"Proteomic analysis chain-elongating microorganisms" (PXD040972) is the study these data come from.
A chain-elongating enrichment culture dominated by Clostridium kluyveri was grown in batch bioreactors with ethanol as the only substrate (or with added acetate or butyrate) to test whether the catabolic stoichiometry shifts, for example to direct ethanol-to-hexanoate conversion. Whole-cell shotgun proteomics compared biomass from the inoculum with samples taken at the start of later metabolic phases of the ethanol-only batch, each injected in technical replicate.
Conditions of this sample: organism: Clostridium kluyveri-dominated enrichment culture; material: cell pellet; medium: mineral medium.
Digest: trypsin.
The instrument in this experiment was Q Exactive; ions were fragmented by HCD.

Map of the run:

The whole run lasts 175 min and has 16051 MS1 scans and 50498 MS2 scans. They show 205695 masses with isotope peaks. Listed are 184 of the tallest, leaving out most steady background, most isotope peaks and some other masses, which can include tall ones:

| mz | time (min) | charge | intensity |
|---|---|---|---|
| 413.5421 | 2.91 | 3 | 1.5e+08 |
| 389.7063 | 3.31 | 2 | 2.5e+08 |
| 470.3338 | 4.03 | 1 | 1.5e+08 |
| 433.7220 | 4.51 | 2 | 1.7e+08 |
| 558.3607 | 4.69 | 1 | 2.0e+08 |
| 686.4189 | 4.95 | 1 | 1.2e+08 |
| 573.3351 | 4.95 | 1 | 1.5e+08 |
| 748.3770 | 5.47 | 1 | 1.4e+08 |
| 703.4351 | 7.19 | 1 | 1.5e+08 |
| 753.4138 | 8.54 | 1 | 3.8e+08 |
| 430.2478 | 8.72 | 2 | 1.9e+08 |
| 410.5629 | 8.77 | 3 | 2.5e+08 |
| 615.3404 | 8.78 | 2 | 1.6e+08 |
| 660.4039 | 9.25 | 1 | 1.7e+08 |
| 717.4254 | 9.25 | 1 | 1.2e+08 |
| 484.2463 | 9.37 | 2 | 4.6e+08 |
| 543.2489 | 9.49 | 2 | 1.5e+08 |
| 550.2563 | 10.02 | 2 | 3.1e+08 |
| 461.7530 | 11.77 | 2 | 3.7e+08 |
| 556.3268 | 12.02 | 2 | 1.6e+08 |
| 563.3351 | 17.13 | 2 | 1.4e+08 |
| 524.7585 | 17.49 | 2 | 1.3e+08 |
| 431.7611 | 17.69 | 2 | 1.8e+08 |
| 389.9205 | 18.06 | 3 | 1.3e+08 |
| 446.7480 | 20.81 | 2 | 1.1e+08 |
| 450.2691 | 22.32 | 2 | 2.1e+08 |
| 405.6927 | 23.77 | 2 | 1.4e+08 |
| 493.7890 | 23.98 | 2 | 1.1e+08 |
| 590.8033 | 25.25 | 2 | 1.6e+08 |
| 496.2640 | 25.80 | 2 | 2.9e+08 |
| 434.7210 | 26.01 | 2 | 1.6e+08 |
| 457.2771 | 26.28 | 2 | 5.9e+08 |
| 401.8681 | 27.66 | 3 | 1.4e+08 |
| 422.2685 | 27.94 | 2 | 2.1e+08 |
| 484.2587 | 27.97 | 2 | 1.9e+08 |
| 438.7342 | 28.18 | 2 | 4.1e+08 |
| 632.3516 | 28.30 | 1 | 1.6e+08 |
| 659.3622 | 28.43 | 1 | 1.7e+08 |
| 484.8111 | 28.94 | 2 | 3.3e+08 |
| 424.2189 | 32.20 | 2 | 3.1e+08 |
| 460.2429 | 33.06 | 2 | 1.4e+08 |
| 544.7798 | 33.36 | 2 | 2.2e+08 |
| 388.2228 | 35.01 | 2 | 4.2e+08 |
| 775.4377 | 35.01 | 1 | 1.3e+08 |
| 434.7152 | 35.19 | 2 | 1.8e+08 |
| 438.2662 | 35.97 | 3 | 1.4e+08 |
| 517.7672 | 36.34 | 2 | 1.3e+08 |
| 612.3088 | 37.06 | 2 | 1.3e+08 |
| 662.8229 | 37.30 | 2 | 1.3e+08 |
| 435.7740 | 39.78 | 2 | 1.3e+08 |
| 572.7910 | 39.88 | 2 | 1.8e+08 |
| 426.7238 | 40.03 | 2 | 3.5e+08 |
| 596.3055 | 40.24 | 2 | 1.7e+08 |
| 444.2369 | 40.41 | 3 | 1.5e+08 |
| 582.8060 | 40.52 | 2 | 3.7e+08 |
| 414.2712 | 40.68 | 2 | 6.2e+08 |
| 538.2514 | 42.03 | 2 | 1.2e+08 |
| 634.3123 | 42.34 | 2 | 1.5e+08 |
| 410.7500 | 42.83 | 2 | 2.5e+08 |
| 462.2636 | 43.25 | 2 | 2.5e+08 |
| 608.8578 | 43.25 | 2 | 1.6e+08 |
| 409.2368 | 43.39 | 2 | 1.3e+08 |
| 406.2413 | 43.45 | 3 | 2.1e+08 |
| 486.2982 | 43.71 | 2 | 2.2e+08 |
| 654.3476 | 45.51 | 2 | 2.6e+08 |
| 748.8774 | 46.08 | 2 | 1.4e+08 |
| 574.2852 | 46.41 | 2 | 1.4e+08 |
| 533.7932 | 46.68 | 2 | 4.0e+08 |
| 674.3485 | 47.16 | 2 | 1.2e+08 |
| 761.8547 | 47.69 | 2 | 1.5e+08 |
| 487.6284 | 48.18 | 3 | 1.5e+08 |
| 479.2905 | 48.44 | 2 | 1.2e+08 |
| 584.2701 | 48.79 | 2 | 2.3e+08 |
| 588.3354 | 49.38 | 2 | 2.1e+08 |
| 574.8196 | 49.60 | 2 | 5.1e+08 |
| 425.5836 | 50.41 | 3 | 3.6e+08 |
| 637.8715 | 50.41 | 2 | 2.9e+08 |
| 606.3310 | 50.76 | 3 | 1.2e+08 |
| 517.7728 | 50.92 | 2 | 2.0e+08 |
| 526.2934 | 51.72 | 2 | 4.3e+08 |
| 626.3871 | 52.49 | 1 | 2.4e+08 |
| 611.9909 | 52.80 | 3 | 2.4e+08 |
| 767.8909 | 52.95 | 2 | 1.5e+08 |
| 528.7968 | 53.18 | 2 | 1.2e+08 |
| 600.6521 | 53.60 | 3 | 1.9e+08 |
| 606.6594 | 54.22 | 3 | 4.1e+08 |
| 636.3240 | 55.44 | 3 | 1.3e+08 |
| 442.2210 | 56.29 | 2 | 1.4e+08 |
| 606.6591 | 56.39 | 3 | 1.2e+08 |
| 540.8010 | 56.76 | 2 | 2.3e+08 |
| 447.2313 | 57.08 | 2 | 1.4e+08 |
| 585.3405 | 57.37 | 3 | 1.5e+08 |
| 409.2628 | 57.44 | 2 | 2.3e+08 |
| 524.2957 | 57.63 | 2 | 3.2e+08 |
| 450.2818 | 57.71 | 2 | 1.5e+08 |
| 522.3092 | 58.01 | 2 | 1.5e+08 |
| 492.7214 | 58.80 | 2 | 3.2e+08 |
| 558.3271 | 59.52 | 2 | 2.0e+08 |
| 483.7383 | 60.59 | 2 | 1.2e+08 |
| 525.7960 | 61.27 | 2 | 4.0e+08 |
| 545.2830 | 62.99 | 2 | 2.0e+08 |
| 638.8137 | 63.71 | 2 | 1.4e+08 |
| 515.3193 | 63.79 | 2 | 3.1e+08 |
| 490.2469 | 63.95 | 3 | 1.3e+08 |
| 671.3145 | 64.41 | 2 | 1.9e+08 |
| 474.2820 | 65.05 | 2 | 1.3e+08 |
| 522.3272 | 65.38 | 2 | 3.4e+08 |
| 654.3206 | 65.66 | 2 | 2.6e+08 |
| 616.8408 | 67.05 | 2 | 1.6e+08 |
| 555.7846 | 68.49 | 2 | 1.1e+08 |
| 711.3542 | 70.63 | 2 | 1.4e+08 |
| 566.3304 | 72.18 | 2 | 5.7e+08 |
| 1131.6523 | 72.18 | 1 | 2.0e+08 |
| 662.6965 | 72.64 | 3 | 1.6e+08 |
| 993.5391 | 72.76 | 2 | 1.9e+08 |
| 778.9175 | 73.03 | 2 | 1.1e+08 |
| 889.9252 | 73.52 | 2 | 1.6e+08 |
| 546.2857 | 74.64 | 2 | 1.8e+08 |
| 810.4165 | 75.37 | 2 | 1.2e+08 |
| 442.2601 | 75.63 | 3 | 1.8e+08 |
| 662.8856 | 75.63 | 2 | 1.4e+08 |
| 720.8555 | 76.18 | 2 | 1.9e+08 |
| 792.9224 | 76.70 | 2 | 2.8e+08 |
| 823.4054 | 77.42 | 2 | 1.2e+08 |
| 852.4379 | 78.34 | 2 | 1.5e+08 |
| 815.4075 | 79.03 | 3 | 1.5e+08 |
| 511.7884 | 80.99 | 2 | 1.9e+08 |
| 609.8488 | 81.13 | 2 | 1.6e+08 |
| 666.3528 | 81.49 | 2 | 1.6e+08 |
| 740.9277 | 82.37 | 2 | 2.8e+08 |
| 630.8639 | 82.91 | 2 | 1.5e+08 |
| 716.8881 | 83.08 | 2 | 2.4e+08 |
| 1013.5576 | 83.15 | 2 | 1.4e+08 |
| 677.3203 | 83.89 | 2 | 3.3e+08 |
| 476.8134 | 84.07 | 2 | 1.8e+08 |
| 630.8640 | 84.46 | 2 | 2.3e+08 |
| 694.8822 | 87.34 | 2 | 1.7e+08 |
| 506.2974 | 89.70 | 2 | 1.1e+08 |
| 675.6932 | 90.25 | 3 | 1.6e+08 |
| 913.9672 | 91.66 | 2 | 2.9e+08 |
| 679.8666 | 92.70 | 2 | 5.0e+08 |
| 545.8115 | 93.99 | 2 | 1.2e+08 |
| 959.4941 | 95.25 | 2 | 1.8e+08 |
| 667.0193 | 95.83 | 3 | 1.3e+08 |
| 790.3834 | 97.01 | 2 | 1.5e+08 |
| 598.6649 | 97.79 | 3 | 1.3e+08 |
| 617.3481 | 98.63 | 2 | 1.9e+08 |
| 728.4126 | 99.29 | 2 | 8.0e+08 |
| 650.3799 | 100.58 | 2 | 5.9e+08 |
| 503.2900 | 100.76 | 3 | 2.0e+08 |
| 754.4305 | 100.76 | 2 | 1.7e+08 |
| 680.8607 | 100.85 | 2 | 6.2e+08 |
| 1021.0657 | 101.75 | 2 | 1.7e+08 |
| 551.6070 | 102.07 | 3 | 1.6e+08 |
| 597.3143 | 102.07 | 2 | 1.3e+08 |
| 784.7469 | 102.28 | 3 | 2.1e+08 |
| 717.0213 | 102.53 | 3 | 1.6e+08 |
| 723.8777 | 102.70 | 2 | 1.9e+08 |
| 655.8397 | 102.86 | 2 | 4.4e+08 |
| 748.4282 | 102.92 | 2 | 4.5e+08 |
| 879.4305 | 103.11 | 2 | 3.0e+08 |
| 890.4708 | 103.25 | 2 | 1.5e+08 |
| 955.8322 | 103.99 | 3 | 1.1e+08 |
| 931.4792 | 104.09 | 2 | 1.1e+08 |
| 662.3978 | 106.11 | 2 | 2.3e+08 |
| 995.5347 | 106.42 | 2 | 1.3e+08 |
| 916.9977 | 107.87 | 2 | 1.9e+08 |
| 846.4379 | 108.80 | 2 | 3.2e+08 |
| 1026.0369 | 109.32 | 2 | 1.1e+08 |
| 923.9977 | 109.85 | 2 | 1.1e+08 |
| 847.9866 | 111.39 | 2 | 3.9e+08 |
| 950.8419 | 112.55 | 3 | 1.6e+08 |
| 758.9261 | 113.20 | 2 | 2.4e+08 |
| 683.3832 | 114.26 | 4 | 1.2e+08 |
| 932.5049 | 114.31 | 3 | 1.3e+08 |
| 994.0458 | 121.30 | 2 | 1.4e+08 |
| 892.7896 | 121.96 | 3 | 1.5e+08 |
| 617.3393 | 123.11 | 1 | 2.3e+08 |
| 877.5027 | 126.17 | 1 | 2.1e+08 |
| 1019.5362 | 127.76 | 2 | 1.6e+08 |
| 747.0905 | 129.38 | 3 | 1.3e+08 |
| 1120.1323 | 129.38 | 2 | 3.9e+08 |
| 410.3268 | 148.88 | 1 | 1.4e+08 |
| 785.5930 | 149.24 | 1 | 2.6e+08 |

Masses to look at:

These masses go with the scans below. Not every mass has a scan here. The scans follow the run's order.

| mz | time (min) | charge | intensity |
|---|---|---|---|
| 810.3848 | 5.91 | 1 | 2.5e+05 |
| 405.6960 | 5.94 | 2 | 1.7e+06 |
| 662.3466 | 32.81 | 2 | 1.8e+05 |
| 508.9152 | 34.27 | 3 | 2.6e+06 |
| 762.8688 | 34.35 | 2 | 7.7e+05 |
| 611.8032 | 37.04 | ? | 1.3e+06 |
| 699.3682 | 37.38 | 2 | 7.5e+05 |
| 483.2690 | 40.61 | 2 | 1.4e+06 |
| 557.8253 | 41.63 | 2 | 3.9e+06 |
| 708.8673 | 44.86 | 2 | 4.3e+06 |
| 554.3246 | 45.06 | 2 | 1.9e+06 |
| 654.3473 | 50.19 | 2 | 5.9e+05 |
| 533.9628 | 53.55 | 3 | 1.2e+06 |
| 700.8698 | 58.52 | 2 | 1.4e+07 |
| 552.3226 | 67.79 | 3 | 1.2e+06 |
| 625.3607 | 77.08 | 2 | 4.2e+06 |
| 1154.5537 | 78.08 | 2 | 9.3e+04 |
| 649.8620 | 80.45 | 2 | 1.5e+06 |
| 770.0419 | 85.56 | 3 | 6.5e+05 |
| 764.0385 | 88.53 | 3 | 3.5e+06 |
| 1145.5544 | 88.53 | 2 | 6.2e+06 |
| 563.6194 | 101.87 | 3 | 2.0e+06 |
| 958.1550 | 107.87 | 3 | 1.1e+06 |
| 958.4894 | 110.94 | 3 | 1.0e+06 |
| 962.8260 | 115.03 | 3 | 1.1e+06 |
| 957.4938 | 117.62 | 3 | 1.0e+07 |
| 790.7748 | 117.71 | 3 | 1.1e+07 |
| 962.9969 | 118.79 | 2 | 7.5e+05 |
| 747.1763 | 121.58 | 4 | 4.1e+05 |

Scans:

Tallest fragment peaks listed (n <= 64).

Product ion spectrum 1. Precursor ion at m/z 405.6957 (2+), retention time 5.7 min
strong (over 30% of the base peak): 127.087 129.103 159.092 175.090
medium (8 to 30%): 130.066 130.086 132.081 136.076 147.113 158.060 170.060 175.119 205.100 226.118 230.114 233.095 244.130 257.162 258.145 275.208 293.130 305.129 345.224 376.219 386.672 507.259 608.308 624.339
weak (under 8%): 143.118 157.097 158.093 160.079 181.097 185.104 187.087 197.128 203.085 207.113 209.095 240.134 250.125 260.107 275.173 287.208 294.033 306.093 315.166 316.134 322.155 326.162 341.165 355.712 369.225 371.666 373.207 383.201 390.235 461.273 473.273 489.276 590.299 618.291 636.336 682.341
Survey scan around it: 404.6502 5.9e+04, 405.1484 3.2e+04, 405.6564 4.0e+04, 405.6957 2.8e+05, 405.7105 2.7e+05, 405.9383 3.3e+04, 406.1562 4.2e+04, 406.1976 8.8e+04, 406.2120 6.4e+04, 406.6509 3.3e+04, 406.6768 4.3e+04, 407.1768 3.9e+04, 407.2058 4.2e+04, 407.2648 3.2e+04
First choice: AMTMTQK
Reliability: highly likely, 90%
Peak identities: {"147.113": "y1", "275.173": "y2", "376.219": "y3", "507.259": "y4", "608.308": "y5", "203.085": "b2", "129.103": "y1-H2O", "130.086": "y1-NH3", "257.162": "y2-H2O", "258.145": "y2-NH3", "590.299": "y5-H2O", "175.090": "a2"}

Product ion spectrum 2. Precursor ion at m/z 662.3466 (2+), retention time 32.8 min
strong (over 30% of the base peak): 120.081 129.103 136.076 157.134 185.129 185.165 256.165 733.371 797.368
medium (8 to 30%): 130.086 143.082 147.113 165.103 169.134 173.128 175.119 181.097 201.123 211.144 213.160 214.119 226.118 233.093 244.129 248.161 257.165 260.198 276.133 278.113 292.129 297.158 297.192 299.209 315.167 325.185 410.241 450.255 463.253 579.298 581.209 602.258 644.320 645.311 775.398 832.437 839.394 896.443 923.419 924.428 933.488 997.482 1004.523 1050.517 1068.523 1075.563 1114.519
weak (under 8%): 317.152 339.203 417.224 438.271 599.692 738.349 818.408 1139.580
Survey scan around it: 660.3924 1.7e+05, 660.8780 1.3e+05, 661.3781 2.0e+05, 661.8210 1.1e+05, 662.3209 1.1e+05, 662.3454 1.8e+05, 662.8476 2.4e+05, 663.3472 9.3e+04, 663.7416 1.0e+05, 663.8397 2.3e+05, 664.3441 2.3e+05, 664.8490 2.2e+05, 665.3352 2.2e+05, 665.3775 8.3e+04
First choice: LAAATVAM[Oxidation]ETTTK
Reliability: almost certain, 99%
Peak identities: {"147.113": "y1", "248.161": "y2", "450.255": "y4", "579.298": "y5", "797.368": "y7", "896.443": "y8", "997.482": "y9", "1068.523": "y10", "185.129": "b2", "256.165": "b3", "129.103": "y1-H2O", "130.086": "y1-NH3", "733.371": "y7-CH4SO", "832.437": "y8-CH4SO", "933.488": "y9-CH4SO", "1004.523": "y10-CH4SO", "1050.517": "y10-H2O", "1075.563": "y11-CH4SO", "410.241": "b5-H2O", "157.134": "a2", "214.119": "AAA internal", "226.118": "AAT-H2O internal", "244.129": "AAT internal", "315.167": "AAAT internal"}

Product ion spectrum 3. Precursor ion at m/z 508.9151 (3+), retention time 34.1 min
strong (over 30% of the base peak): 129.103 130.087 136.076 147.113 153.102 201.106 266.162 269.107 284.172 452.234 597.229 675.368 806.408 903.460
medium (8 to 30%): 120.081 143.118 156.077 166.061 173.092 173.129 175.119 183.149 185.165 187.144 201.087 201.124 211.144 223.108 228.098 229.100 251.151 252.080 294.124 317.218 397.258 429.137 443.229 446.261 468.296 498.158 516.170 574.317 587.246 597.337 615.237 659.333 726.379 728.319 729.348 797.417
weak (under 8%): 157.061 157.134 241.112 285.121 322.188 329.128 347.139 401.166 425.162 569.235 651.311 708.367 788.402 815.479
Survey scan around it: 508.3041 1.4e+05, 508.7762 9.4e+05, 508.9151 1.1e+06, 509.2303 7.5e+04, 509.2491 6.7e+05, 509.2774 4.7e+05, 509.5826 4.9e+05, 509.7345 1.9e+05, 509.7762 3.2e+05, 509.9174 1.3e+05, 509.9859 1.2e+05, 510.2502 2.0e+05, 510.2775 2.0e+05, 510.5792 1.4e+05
First choice: MHC[Carbamidomethyl]SVLAEEAIHK
Reliability: almost certain, 99%
Peak identities: {"147.113": "y1", "284.172": "y2", "397.258": "y3", "468.296": "y4", "597.337": "y5", "726.379": "y6", "797.417": "y7", "269.107": "b2", "429.137": "b3", "516.170": "b4", "615.237": "b5", "728.319": "b6", "129.103": "y1-H2O", "130.087": "y1-NH3", "266.162": "y2-H2O", "708.367": "y6-H2O", "498.158": "b4-H2O", "597.229": "b5-H2O", "241.112": "a2", "587.246": "a5", "322.188": "AIH internal", "329.128": "C[Carbamidomethyl]SV-H2O internal", "347.139": "C[Carbamidomethyl]SV internal", "401.166": "AEEA internal"}

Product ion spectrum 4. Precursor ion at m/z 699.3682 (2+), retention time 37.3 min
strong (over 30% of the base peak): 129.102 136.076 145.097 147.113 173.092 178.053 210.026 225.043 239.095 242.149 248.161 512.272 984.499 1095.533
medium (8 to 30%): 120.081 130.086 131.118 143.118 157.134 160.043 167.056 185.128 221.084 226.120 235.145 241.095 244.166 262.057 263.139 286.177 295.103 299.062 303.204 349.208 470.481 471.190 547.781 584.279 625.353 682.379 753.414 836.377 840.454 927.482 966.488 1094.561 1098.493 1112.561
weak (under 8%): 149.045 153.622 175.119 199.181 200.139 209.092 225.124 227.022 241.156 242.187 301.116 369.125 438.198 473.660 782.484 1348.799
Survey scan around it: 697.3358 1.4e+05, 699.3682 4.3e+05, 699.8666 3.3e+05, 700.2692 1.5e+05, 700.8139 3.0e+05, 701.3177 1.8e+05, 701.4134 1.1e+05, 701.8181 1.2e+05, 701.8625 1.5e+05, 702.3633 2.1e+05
First choice: TAIQGSSAGIYTTK
Reliability: almost certain, 99%
Peak identities: {"147.113": "y1", "248.161": "y2", "349.208": "y3", "512.272": "y4", "625.353": "y5", "682.379": "y6", "753.414": "y7", "840.454": "y8", "927.482": "y9", "984.499": "y10", "1112.561": "y11", "173.092": "b2", "286.177": "b3", "129.102": "y1-H2O", "130.086": "y1-NH3", "966.488": "y10-H2O", "1094.561": "y11-H2O", "1095.533": "y11-NH3", "547.781": "y11-H2O²⁺", "145.097": "a2", "157.134": "AI-CO internal", "185.128": "AI internal", "242.149": "IQ internal", "136.076": "Y immonium"}

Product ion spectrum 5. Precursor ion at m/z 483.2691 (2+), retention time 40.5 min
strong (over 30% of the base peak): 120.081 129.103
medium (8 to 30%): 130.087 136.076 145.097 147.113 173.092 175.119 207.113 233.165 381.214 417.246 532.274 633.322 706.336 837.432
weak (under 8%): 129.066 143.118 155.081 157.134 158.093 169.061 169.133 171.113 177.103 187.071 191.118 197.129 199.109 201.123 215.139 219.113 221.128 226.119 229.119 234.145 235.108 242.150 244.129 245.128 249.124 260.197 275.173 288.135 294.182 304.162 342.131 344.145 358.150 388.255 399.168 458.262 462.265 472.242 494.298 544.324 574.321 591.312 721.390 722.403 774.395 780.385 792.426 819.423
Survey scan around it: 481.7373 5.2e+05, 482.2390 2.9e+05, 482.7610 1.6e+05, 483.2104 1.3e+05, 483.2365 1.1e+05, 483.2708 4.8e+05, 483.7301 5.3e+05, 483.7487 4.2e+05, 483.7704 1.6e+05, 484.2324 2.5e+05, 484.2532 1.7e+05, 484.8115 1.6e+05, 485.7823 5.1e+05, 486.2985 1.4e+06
First choice: KDDILSFK
Reliability: almost certain, 99%
Peak identities: {"147.113": "y1", "294.182": "y2", "381.214": "y3", "494.298": "y4", "722.403": "y6", "837.432": "y7", "244.129": "b2", "472.242": "b4", "819.423": "b7", "129.103": "y1-H2O", "130.087": "y1-NH3", "226.119": "b2-H2O", "342.131": "b3-NH3", "344.145": "DDI internal", "120.081": "F immonium"}

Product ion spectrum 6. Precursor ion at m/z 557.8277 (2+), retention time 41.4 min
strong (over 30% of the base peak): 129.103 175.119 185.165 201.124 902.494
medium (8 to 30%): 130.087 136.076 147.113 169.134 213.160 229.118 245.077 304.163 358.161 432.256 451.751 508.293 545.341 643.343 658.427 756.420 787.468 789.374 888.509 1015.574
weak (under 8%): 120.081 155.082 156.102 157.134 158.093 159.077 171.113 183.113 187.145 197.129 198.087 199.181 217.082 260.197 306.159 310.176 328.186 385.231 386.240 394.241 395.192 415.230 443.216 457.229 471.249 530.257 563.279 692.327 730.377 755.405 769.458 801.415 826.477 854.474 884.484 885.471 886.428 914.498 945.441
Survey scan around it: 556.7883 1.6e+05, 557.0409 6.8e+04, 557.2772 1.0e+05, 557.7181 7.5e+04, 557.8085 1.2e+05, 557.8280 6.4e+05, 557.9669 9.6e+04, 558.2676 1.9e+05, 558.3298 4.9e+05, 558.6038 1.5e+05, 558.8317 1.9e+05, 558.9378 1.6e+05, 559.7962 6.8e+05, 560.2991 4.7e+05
First choice: VIDELIKER
Reliability: almost certain, 99%
Peak identities: {"175.119": "y1", "304.163": "y2", "432.256": "y3", "545.341": "y4", "658.427": "y5", "787.468": "y6", "394.241": "y6²⁺", "902.494": "y7", "451.751": "y7²⁺", "1015.574": "y8", "508.293": "y8²⁺", "213.160": "b2", "328.186": "b3", "457.229": "b4", "158.093": "y1-NH3", "415.230": "y3-NH3", "769.458": "y6-H2O", "385.231": "y6-H2O²⁺", "884.484": "y7-H2O", "885.471": "y7-NH3", "310.176": "b3-H2O", "185.165": "a2", "201.124": "ID-CO internal", "217.082": "DE-CO internal", "229.118": "ID internal", "245.077": "DE internal", "358.161": "IDE internal"}

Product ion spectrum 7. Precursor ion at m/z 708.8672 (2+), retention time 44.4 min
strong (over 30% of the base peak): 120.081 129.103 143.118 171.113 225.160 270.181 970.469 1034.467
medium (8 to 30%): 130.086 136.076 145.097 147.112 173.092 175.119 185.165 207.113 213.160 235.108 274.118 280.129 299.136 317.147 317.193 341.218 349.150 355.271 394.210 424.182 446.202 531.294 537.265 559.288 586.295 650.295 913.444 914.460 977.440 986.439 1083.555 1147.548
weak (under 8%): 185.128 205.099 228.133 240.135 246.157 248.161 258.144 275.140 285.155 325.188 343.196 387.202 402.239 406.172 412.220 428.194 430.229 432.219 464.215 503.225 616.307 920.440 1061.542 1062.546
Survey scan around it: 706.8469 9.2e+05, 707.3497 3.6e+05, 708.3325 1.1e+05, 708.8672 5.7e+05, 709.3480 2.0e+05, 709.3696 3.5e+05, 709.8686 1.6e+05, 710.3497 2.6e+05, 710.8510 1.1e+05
First choice: VAVIGGGNVAM[Oxidation]DAAR
Reliability: almost certain, 99%
Peak identities: {"175.119": "y1", "246.157": "y2", "317.193": "y3", "432.219": "y4", "650.295": "y6", "977.440": "y10", "1034.467": "y11", "1147.548": "y12", "171.113": "b2", "270.181": "b3", "586.295": "y6-CH4SO", "913.444": "y10-CH4SO", "970.469": "y11-CH4SO", "1083.555": "y12-CH4SO", "143.118": "a2", "228.133": "IGG internal", "285.155": "NVA internal", "341.218": "AVIG internal"}

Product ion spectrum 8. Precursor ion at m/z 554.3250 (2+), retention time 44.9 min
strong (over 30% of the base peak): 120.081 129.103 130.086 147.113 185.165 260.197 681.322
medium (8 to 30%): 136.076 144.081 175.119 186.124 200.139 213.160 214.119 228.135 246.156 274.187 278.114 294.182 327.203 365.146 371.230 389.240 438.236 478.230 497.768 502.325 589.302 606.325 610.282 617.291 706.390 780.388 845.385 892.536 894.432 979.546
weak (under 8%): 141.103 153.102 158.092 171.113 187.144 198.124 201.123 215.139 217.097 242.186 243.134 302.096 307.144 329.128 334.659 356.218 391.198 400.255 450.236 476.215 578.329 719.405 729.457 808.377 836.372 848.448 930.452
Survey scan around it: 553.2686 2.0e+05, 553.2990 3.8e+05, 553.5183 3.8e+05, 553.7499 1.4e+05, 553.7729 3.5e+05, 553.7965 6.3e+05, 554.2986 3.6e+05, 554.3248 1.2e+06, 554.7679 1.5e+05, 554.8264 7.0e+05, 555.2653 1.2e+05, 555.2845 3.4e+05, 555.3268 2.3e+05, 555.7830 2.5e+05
First choice: KSYNIIELK
Reliability: almost certain, 99%
Peak identities: {"147.113": "y1", "260.197": "y2", "389.240": "y3", "502.325": "y4", "729.457": "y6", "979.546": "y8", "606.325": "b5", "719.405": "b6", "848.448": "b7", "129.103": "y1-H2O", "130.086": "y1-NH3", "242.186": "y2-H2O", "371.230": "y3-H2O", "198.124": "b2-H2O", "476.215": "b4-NH3", "589.302": "b5-NH3", "578.329": "a5", "356.218": "IIE internal", "365.146": "SYN internal", "391.198": "YNI internal", "478.230": "SYNI internal", "136.076": "Y immonium"}

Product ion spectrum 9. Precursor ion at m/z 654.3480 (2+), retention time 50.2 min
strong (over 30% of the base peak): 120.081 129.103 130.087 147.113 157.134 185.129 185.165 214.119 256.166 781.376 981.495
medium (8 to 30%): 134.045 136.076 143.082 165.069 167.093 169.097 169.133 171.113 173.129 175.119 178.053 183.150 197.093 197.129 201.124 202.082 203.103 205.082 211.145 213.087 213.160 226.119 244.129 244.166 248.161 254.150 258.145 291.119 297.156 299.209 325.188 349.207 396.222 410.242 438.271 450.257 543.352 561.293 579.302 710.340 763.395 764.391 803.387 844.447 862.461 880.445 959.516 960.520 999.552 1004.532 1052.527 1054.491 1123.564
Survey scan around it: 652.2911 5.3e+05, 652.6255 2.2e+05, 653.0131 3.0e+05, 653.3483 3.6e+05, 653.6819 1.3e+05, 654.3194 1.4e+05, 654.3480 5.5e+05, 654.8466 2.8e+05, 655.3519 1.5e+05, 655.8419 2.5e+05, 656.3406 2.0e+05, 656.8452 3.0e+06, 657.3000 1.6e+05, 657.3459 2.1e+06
Against scan 2, the neutral mass is about 16.00 Da lighter. Recurring here: scan 2's b2, b3, y1, y2, y4 and y5. Moved by the same mass: that scan's y7 to 781.376, y8 to 880.445, y9 to 981.495, y10 to 1052.527.
First choice: LAAATVAMETTTK
Reliability: almost certain, 99%
Peak identities: {"147.113": "y1", "248.161": "y2", "349.207": "y3", "450.257": "y4", "579.302": "y5", "710.340": "y6", "781.376": "y7", "880.445": "y8", "981.495": "y9", "1052.527": "y10", "1123.564": "y11", "185.129": "b2", "256.166": "b3", "129.103": "y1-H2O", "130.087": "y1-NH3", "561.293": "y5-H2O", "410.242": "b5-H2O", "157.134": "a2", "143.082": "AA internal", "171.113": "VA internal", "173.129": "TV-CO internal", "201.124": "TV internal", "203.103": "TT internal", "214.119": "AAA internal", "226.119": "AAT-H2O internal", "244.129": "AAT internal"}

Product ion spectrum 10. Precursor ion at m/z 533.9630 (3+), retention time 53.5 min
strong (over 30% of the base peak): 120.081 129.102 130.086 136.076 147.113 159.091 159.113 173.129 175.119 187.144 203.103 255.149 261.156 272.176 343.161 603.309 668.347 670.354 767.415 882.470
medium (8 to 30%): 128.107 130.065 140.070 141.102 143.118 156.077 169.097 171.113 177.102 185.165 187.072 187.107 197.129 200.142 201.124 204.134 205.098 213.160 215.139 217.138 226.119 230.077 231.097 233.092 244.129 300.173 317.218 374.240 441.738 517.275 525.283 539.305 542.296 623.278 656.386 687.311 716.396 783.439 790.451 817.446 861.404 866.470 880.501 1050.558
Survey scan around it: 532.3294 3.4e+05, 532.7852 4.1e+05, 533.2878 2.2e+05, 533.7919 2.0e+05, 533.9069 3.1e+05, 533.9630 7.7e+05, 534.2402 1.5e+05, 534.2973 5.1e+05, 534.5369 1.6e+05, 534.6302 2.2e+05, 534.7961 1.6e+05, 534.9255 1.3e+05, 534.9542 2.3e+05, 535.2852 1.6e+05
First choice: KALNDAGLTINDINK
Reliability: almost certain, 99%
Peak identities: {"147.113": "y1", "261.156": "y2", "374.240": "y3", "603.309": "y5", "716.396": "y6", "817.446": "y7", "200.142": "b2", "542.296": "b5", "670.354": "b7", "783.439": "b8", "129.102": "y1-H2O", "130.086": "y1-NH3", "244.129": "y2-NH3", "866.470": "b9-H2O", "343.161": "LND internal"}

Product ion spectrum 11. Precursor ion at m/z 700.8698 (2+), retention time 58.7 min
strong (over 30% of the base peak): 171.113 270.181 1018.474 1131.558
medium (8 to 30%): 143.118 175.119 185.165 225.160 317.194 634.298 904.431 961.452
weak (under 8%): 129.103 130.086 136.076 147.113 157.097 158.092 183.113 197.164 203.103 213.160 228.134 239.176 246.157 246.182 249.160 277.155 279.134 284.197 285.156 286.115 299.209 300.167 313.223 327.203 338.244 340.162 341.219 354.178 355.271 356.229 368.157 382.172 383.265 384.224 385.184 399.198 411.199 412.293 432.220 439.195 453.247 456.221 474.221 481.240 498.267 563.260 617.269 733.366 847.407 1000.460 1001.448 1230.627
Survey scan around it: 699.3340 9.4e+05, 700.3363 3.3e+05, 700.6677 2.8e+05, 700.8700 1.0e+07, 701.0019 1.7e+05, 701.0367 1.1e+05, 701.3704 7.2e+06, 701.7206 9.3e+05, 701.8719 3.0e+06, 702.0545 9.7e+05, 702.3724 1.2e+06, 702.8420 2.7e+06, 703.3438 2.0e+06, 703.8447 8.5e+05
Relative to scan 7, this peptide measures about 15.99 Da lighter. Shared peaks include scan 7's b2, b3, y1, y2, y3 and y4. Shifted by that mass: that scan's y6 to 634.298, y10 to 961.452, y11 to 1018.474, y12 to 1131.558.
First choice: VAVIGGGNVAMDAAR
Reliability: almost certain, 99%
Peak identities: {"175.119": "y1", "246.157": "y2", "317.194": "y3", "432.220": "y4", "563.260": "y5", "634.298": "y6", "733.366": "y7", "847.407": "y8", "904.431": "y9", "961.452": "y10", "1018.474": "y11", "1131.558": "y12", "1230.627": "y13", "171.113": "b2", "270.181": "b3", "383.265": "b4", "158.092": "y1-NH3", "300.167": "y3-NH3", "617.269": "y6-NH3", "1000.460": "y11-H2O", "1001.448": "y11-NH3", "143.118": "a2", "355.271": "a4", "185.165": "VI-CO internal", "213.160": "VI internal", "228.134": "IGG internal", "284.197": "AVI internal", "285.156": "NVA internal", "286.115": "GGGN internal", "327.203": "VIGG internal", "341.219": "AVIG internal"}

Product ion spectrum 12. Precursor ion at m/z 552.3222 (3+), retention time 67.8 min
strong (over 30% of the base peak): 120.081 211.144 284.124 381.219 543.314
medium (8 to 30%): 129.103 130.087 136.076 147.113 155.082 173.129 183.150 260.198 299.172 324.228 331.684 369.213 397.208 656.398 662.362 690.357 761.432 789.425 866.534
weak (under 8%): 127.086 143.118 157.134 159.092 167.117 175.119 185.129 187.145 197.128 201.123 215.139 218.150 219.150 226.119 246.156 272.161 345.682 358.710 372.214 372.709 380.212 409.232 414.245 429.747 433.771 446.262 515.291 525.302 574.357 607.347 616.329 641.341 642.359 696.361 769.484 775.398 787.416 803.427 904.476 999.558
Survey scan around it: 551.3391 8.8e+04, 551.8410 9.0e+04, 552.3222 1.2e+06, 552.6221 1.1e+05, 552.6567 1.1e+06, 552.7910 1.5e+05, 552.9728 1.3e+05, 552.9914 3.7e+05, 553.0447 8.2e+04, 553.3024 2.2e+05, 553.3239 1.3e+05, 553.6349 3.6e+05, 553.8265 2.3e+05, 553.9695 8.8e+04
First choice: RKEEFVPLIPGEIK
Reliability: almost certain, 99%
Peak identities: {"147.113": "y1", "260.198": "y2", "446.262": "y4", "543.314": "y5", "272.161": "y5²⁺", "656.398": "y6", "769.484": "y7", "866.534": "y8", "433.771": "y8²⁺", "414.245": "b3", "690.357": "b5", "345.682": "b5²⁺", "789.425": "b6", "999.558": "b8", "129.103": "y1-H2O", "130.087": "y1-NH3", "372.214": "y3-NH3", "525.302": "y5-H2O", "662.362": "a5", "761.432": "a6", "127.086": "PG-CO internal", "155.082": "PG internal", "183.150": "PL-CO internal", "197.128": "VP internal", "211.144": "PL internal", "284.124": "PGE internal", "324.228": "PLI internal", "397.208": "IPGE internal", "607.347": "PLIPGE internal", "120.081": "F immonium"}

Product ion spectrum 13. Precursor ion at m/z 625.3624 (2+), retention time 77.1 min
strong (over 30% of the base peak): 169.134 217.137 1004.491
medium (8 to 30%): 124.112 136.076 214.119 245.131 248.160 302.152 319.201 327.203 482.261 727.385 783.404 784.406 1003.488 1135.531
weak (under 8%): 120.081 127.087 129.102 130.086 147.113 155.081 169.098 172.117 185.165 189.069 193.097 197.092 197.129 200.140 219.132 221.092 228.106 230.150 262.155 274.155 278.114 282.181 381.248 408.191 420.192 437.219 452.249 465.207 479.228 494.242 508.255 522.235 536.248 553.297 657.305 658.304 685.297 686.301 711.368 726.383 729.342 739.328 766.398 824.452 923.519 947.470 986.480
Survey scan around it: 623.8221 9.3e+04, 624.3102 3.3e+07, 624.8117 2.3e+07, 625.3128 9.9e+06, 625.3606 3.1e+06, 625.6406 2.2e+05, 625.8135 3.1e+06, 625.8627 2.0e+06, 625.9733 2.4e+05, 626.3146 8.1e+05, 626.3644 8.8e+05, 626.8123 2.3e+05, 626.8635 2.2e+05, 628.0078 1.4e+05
First choice: VNLVIGTTGFTK
Reliability: almost certain, 99%
Peak identities: {"147.113": "y1", "248.160": "y2", "452.249": "y4", "553.297": "y5", "711.368": "y7", "824.452": "y8", "923.519": "y9", "214.119": "b2", "327.203": "b3", "129.102": "y1-H2O", "130.086": "y1-NH3", "230.150": "y2-H2O", "197.092": "b2-NH3", "120.081": "F immonium"}

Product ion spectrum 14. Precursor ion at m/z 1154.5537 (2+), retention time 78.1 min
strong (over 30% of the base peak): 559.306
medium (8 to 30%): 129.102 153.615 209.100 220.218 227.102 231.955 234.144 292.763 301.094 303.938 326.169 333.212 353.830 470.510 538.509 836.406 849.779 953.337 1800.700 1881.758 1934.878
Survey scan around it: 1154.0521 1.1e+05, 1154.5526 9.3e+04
First choice: AGVEEGM[Oxidation]GPGGGTAYVNAIPEVSK picked at isotope +2
Reliability: about even, 55%
Peak identities: {"234.144": "y2", "333.212": "y3", "559.306": "y5", "129.102": "y1-H2O", "326.169": "PEV internal"}

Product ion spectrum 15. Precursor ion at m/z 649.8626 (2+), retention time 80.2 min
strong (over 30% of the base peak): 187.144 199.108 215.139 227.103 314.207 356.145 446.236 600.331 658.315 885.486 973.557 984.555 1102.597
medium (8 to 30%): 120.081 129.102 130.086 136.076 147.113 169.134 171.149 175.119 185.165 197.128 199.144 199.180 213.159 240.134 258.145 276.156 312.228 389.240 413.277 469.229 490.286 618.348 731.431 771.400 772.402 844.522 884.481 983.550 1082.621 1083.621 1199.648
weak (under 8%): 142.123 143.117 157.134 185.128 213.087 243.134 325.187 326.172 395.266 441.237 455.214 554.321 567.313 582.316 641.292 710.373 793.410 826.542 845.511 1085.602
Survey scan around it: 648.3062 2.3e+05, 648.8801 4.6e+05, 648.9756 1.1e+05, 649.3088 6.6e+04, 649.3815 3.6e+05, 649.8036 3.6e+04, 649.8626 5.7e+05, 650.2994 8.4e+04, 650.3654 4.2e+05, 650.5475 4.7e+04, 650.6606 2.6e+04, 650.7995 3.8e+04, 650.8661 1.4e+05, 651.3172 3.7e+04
First choice: VPEELLQTIEK
Reliability: almost certain, 99%
Peak identities: {"147.113": "y1", "276.156": "y2", "389.240": "y3", "490.286": "y4", "618.348": "y5", "731.431": "y6", "844.522": "y7", "973.557": "y8", "1102.597": "y9", "1199.648": "y10", "600.331": "y10²⁺", "197.128": "b2", "326.172": "b3", "455.214": "b4", "129.102": "y1-H2O", "130.086": "y1-NH3", "258.145": "y2-H2O", "169.134": "a2", "356.145": "PEE internal", "469.229": "PEEL internal", "582.316": "PEELL internal", "710.373": "PEELLQ internal"}

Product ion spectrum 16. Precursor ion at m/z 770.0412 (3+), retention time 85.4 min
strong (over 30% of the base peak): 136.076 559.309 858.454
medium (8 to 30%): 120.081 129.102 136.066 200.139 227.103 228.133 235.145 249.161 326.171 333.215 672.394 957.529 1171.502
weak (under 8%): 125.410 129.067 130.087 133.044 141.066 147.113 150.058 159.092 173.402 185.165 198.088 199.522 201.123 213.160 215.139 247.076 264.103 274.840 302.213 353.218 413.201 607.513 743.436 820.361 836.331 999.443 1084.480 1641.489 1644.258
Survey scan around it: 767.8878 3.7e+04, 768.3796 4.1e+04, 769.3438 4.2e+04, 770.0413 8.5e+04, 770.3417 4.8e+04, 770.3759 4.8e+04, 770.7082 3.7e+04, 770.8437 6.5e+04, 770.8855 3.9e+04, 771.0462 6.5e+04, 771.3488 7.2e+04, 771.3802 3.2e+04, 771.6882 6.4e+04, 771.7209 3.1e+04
First choice: AGVEEGM[Oxidation]GPGGGTAYVN[Deamidated]AIPEVSK picked at isotope +1
Reliability: highly likely, 90%
Peak identities: {"147.113": "y1", "333.215": "y3", "559.309": "y5", "672.394": "y6", "743.436": "y7", "858.454": "y8", "957.529": "y9", "129.067": "b2", "228.133": "b3", "129.102": "y1-H2O", "130.087": "y1-NH3", "200.139": "a3", "227.103": "PE internal", "326.171": "PEV internal", "413.201": "PEVS internal", "136.076": "Y immonium"}

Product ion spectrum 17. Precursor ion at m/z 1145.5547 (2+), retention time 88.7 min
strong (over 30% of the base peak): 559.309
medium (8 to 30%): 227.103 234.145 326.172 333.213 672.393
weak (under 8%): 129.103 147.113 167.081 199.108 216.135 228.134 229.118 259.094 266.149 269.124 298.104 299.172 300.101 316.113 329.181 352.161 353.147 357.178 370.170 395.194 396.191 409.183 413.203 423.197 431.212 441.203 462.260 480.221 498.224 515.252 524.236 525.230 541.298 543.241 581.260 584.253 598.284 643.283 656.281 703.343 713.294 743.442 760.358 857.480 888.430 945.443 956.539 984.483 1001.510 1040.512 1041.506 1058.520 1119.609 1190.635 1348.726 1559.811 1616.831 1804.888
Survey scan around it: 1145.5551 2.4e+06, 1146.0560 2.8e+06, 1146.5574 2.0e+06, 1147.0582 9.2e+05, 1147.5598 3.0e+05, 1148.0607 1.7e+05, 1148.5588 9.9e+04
First choice: AGVEEGMGPGGGTAYVNAIPEVSK
Reliability: almost certain, 99%
Peak identities: {"147.113": "y1", "234.145": "y2", "333.213": "y3", "462.260": "y4", "559.309": "y5", "672.393": "y6", "743.442": "y7", "857.480": "y8", "956.539": "y9", "1119.609": "y10", "1190.635": "y11", "1348.726": "y13", "1559.811": "y16", "1616.831": "y17", "1804.888": "y19", "228.134": "b3", "357.178": "b4", "543.241": "b6", "129.103": "y1-H2O", "216.135": "y2-H2O", "541.298": "y5-H2O", "525.230": "b6-H2O", "656.281": "b7-H2O", "713.294": "b8-H2O", "329.181": "a4", "199.108": "PE-CO internal", "227.103": "PE internal", "229.118": "VE internal", "259.094": "EE internal", "269.124": "GPGG internal", "298.104": "EEG-H2O internal", "299.172": "NAI internal", "316.113": "EEG internal", "326.172": "PEV internal", "370.170": "PGGGT internal", "413.203": "PEVS internal"}

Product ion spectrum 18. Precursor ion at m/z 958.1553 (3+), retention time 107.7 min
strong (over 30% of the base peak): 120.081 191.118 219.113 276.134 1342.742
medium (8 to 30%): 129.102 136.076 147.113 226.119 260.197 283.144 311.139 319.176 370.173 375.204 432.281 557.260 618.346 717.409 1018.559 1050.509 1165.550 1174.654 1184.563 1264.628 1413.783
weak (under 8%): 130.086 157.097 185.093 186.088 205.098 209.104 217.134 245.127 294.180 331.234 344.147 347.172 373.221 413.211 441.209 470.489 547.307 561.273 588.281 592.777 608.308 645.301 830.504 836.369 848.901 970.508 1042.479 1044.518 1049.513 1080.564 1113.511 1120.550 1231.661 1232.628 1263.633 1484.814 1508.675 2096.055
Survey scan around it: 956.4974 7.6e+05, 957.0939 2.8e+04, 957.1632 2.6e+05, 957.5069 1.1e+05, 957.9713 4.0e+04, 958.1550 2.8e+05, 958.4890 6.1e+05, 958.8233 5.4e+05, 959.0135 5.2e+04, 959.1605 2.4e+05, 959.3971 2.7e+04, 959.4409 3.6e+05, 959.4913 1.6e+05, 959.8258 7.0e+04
First choice: AFGAPSGQAFGIM[Oxidation]HAAPAGVGMIVADTALK
Reliability: almost certain, 98%
Peak identities: {"147.113": "y1", "260.197": "y2", "331.234": "y3", "432.281": "y4", "547.307": "y5", "618.346": "y6", "717.409": "y7", "830.504": "y8", "1018.559": "y10", "1174.654": "y12", "1342.742": "y14", "1413.783": "y15", "1484.814": "y16", "219.113": "b2", "276.134": "b3", "347.172": "b4", "588.281": "b7", "129.102": "y1-H2O", "130.086": "y1-NH3", "191.118": "a2", "319.176": "a4", "157.097": "GV internal", "185.093": "PS internal", "186.088": "GQ internal", "205.098": "FG internal", "209.104": "HA internal", "226.119": "GAP internal", "370.173": "PSGQ internal", "441.209": "PSGQA internal", "120.081": "F immonium"}

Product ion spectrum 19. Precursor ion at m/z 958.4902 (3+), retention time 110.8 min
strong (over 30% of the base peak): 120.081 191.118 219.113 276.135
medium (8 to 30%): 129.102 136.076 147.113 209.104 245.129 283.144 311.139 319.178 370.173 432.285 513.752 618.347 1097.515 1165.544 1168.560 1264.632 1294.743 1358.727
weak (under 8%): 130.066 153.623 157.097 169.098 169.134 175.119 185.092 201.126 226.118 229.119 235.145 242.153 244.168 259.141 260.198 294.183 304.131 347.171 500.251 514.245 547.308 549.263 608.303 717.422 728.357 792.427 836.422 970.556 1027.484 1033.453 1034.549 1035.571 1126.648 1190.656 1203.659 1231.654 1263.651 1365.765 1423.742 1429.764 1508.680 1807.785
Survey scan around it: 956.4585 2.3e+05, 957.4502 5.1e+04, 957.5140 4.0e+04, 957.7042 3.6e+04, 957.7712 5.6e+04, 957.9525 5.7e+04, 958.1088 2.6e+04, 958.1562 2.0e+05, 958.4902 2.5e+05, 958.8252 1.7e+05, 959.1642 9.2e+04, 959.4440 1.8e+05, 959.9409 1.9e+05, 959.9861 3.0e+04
First choice: AFGAPSGQAFGIMHAAPAGVGM[Oxidation]IVADTALK picked at isotope +1
Reliability: highly likely, 90%
Peak identities: {"147.113": "y1", "260.198": "y2", "432.285": "y4", "547.308": "y5", "618.347": "y6", "717.422": "y7", "1034.549": "y10", "1190.656": "y12", "1358.727": "y14", "1429.764": "y15", "1263.651": "y26²⁺", "219.113": "b2", "276.135": "b3", "347.171": "b4", "129.102": "y1-H2O", "970.556": "y10-CH4SO", "1126.648": "y12-CH4SO", "1294.743": "y14-CH4SO", "1231.654": "y26-CH4SO²⁺", "191.118": "a2", "319.178": "a4", "157.097": "GV internal", "169.098": "AP internal", "185.092": "PS internal", "209.104": "HA internal", "226.118": "GAP internal", "304.131": "VGM[Oxidation] internal", "370.173": "PSGQ internal", "120.081": "F immonium"}

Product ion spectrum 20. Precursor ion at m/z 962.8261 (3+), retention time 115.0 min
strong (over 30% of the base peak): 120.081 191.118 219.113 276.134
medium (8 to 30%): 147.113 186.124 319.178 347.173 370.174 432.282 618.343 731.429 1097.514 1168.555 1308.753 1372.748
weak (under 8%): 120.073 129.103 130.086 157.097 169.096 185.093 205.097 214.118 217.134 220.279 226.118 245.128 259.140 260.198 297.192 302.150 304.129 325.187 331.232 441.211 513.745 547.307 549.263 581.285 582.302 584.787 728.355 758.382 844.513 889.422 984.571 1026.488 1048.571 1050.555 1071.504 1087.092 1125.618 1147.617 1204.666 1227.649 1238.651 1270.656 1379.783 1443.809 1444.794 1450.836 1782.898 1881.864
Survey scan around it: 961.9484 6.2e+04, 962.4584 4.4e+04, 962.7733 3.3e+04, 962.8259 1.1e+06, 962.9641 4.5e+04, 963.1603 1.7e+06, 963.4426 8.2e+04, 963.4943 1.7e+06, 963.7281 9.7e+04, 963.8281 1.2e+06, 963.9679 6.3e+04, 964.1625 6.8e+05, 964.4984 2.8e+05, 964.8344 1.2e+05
First choice: unknown

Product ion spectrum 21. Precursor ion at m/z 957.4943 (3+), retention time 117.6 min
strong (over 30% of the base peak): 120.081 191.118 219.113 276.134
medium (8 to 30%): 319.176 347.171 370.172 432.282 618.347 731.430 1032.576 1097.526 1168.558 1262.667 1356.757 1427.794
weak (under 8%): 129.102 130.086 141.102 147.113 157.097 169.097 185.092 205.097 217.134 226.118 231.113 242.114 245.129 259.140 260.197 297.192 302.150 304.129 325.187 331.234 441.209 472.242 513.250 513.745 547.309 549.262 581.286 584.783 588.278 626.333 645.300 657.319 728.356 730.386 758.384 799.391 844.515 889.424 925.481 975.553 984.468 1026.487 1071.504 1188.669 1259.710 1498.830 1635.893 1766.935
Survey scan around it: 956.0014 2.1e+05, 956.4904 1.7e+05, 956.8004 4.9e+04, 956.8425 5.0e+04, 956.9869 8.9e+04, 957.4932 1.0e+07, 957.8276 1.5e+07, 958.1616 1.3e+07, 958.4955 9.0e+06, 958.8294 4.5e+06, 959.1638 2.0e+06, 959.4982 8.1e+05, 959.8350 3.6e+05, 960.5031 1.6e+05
First choice: not identified

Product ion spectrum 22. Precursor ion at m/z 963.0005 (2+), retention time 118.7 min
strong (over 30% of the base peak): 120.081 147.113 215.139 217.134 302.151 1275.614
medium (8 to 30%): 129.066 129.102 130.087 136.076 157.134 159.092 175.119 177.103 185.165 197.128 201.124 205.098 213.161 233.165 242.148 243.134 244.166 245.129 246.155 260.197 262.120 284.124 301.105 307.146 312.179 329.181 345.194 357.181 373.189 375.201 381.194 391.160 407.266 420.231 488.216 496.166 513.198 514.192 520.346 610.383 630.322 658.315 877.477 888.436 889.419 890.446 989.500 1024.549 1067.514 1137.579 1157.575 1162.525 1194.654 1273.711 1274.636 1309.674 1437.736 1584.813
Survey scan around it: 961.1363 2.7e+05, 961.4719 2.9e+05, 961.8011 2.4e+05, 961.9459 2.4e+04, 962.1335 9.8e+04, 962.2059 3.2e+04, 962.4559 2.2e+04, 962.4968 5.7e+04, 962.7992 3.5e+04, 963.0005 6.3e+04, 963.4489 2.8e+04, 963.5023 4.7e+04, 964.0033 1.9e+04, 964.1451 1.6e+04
First choice: EIPFGADGLFNNEIFIK picked at isotope +1
Reliability: almost certain, 99%
Peak identities: {"147.113": "y1", "260.197": "y2", "407.266": "y3", "520.346": "y4", "877.477": "y7", "1024.549": "y8", "1194.654": "y10", "1309.674": "y11", "1437.736": "y13", "1584.813": "y14", "243.134": "b2", "1275.614": "b12", "129.102": "y1-H2O", "130.087": "y1-NH3", "215.139": "a2", "302.151": "PFG internal", "373.189": "PFGA internal", "375.201": "LFN internal", "391.160": "FGAD internal", "488.216": "PFGAD internal", "120.081": "F immonium"}

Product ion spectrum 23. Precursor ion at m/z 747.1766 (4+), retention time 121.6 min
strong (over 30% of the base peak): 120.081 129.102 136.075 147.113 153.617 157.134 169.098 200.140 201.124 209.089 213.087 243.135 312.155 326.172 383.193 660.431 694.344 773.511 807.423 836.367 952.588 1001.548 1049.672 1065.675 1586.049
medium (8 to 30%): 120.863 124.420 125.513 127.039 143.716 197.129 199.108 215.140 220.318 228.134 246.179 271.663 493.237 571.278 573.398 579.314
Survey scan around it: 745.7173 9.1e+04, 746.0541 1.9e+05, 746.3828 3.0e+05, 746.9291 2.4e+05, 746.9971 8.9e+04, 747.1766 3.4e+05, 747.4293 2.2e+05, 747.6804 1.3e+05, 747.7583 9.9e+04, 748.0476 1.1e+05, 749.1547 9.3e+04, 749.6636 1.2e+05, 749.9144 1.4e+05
First choice: unassigned

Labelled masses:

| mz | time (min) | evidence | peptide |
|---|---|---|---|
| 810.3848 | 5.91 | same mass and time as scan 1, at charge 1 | AMTMTQK |
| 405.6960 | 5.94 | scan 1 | AMTMTQK |
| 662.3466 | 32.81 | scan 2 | LAAATVAM[Oxidation]ETTTK |
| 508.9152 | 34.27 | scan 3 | MHC[Carbamidomethyl]SVLAEEAIHK |
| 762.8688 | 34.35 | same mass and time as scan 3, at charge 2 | MHC[Carbamidomethyl]SVLAEEAIHK |
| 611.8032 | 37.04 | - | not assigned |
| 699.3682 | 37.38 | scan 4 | TAIQGSSAGIYTTK |
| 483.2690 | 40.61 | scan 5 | KDDILSFK |
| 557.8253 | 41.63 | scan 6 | VIDELIKER |
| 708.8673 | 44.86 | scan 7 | VAVIGGGNVAM[Oxidation]DAAR |
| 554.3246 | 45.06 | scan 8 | KSYNIIELK |
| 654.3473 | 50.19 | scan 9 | LAAATVAMETTTK |
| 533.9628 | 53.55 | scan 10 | KALNDAGLTINDINK |
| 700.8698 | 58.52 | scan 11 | VAVIGGGNVAMDAAR |
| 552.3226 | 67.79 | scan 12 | RKEEFVPLIPGEIK |
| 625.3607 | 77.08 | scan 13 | VNLVIGTTGFTK |
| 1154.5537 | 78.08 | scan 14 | AGVEEGM[Oxidation]GPGGGTAYVNAIPEVSK picked at isotope +2 (uncertain) |
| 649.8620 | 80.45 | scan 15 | VPEELLQTIEK |
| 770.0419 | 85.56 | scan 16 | AGVEEGM[Oxidation]GPGGGTAYVN[Deamidated]AIPEVSK picked at isotope +1 |
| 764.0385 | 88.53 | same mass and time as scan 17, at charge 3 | AGVEEGMGPGGGTAYVNAIPEVSK |
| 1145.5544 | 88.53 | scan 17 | AGVEEGMGPGGGTAYVNAIPEVSK |
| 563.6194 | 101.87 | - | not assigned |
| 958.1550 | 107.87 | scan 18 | AFGAPSGQAFGIM[Oxidation]HAAPAGVGMIVADTALK |
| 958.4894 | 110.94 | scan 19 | AFGAPSGQAFGIMHAAPAGVGM[Oxidation]IVADTALK picked at isotope +1 |
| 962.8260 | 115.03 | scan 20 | not assigned |
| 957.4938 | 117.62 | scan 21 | not assigned |
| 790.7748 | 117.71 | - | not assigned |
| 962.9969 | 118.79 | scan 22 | EIPFGADGLFNNEIFIK picked at isotope +1 |
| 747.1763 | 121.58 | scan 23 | not assigned |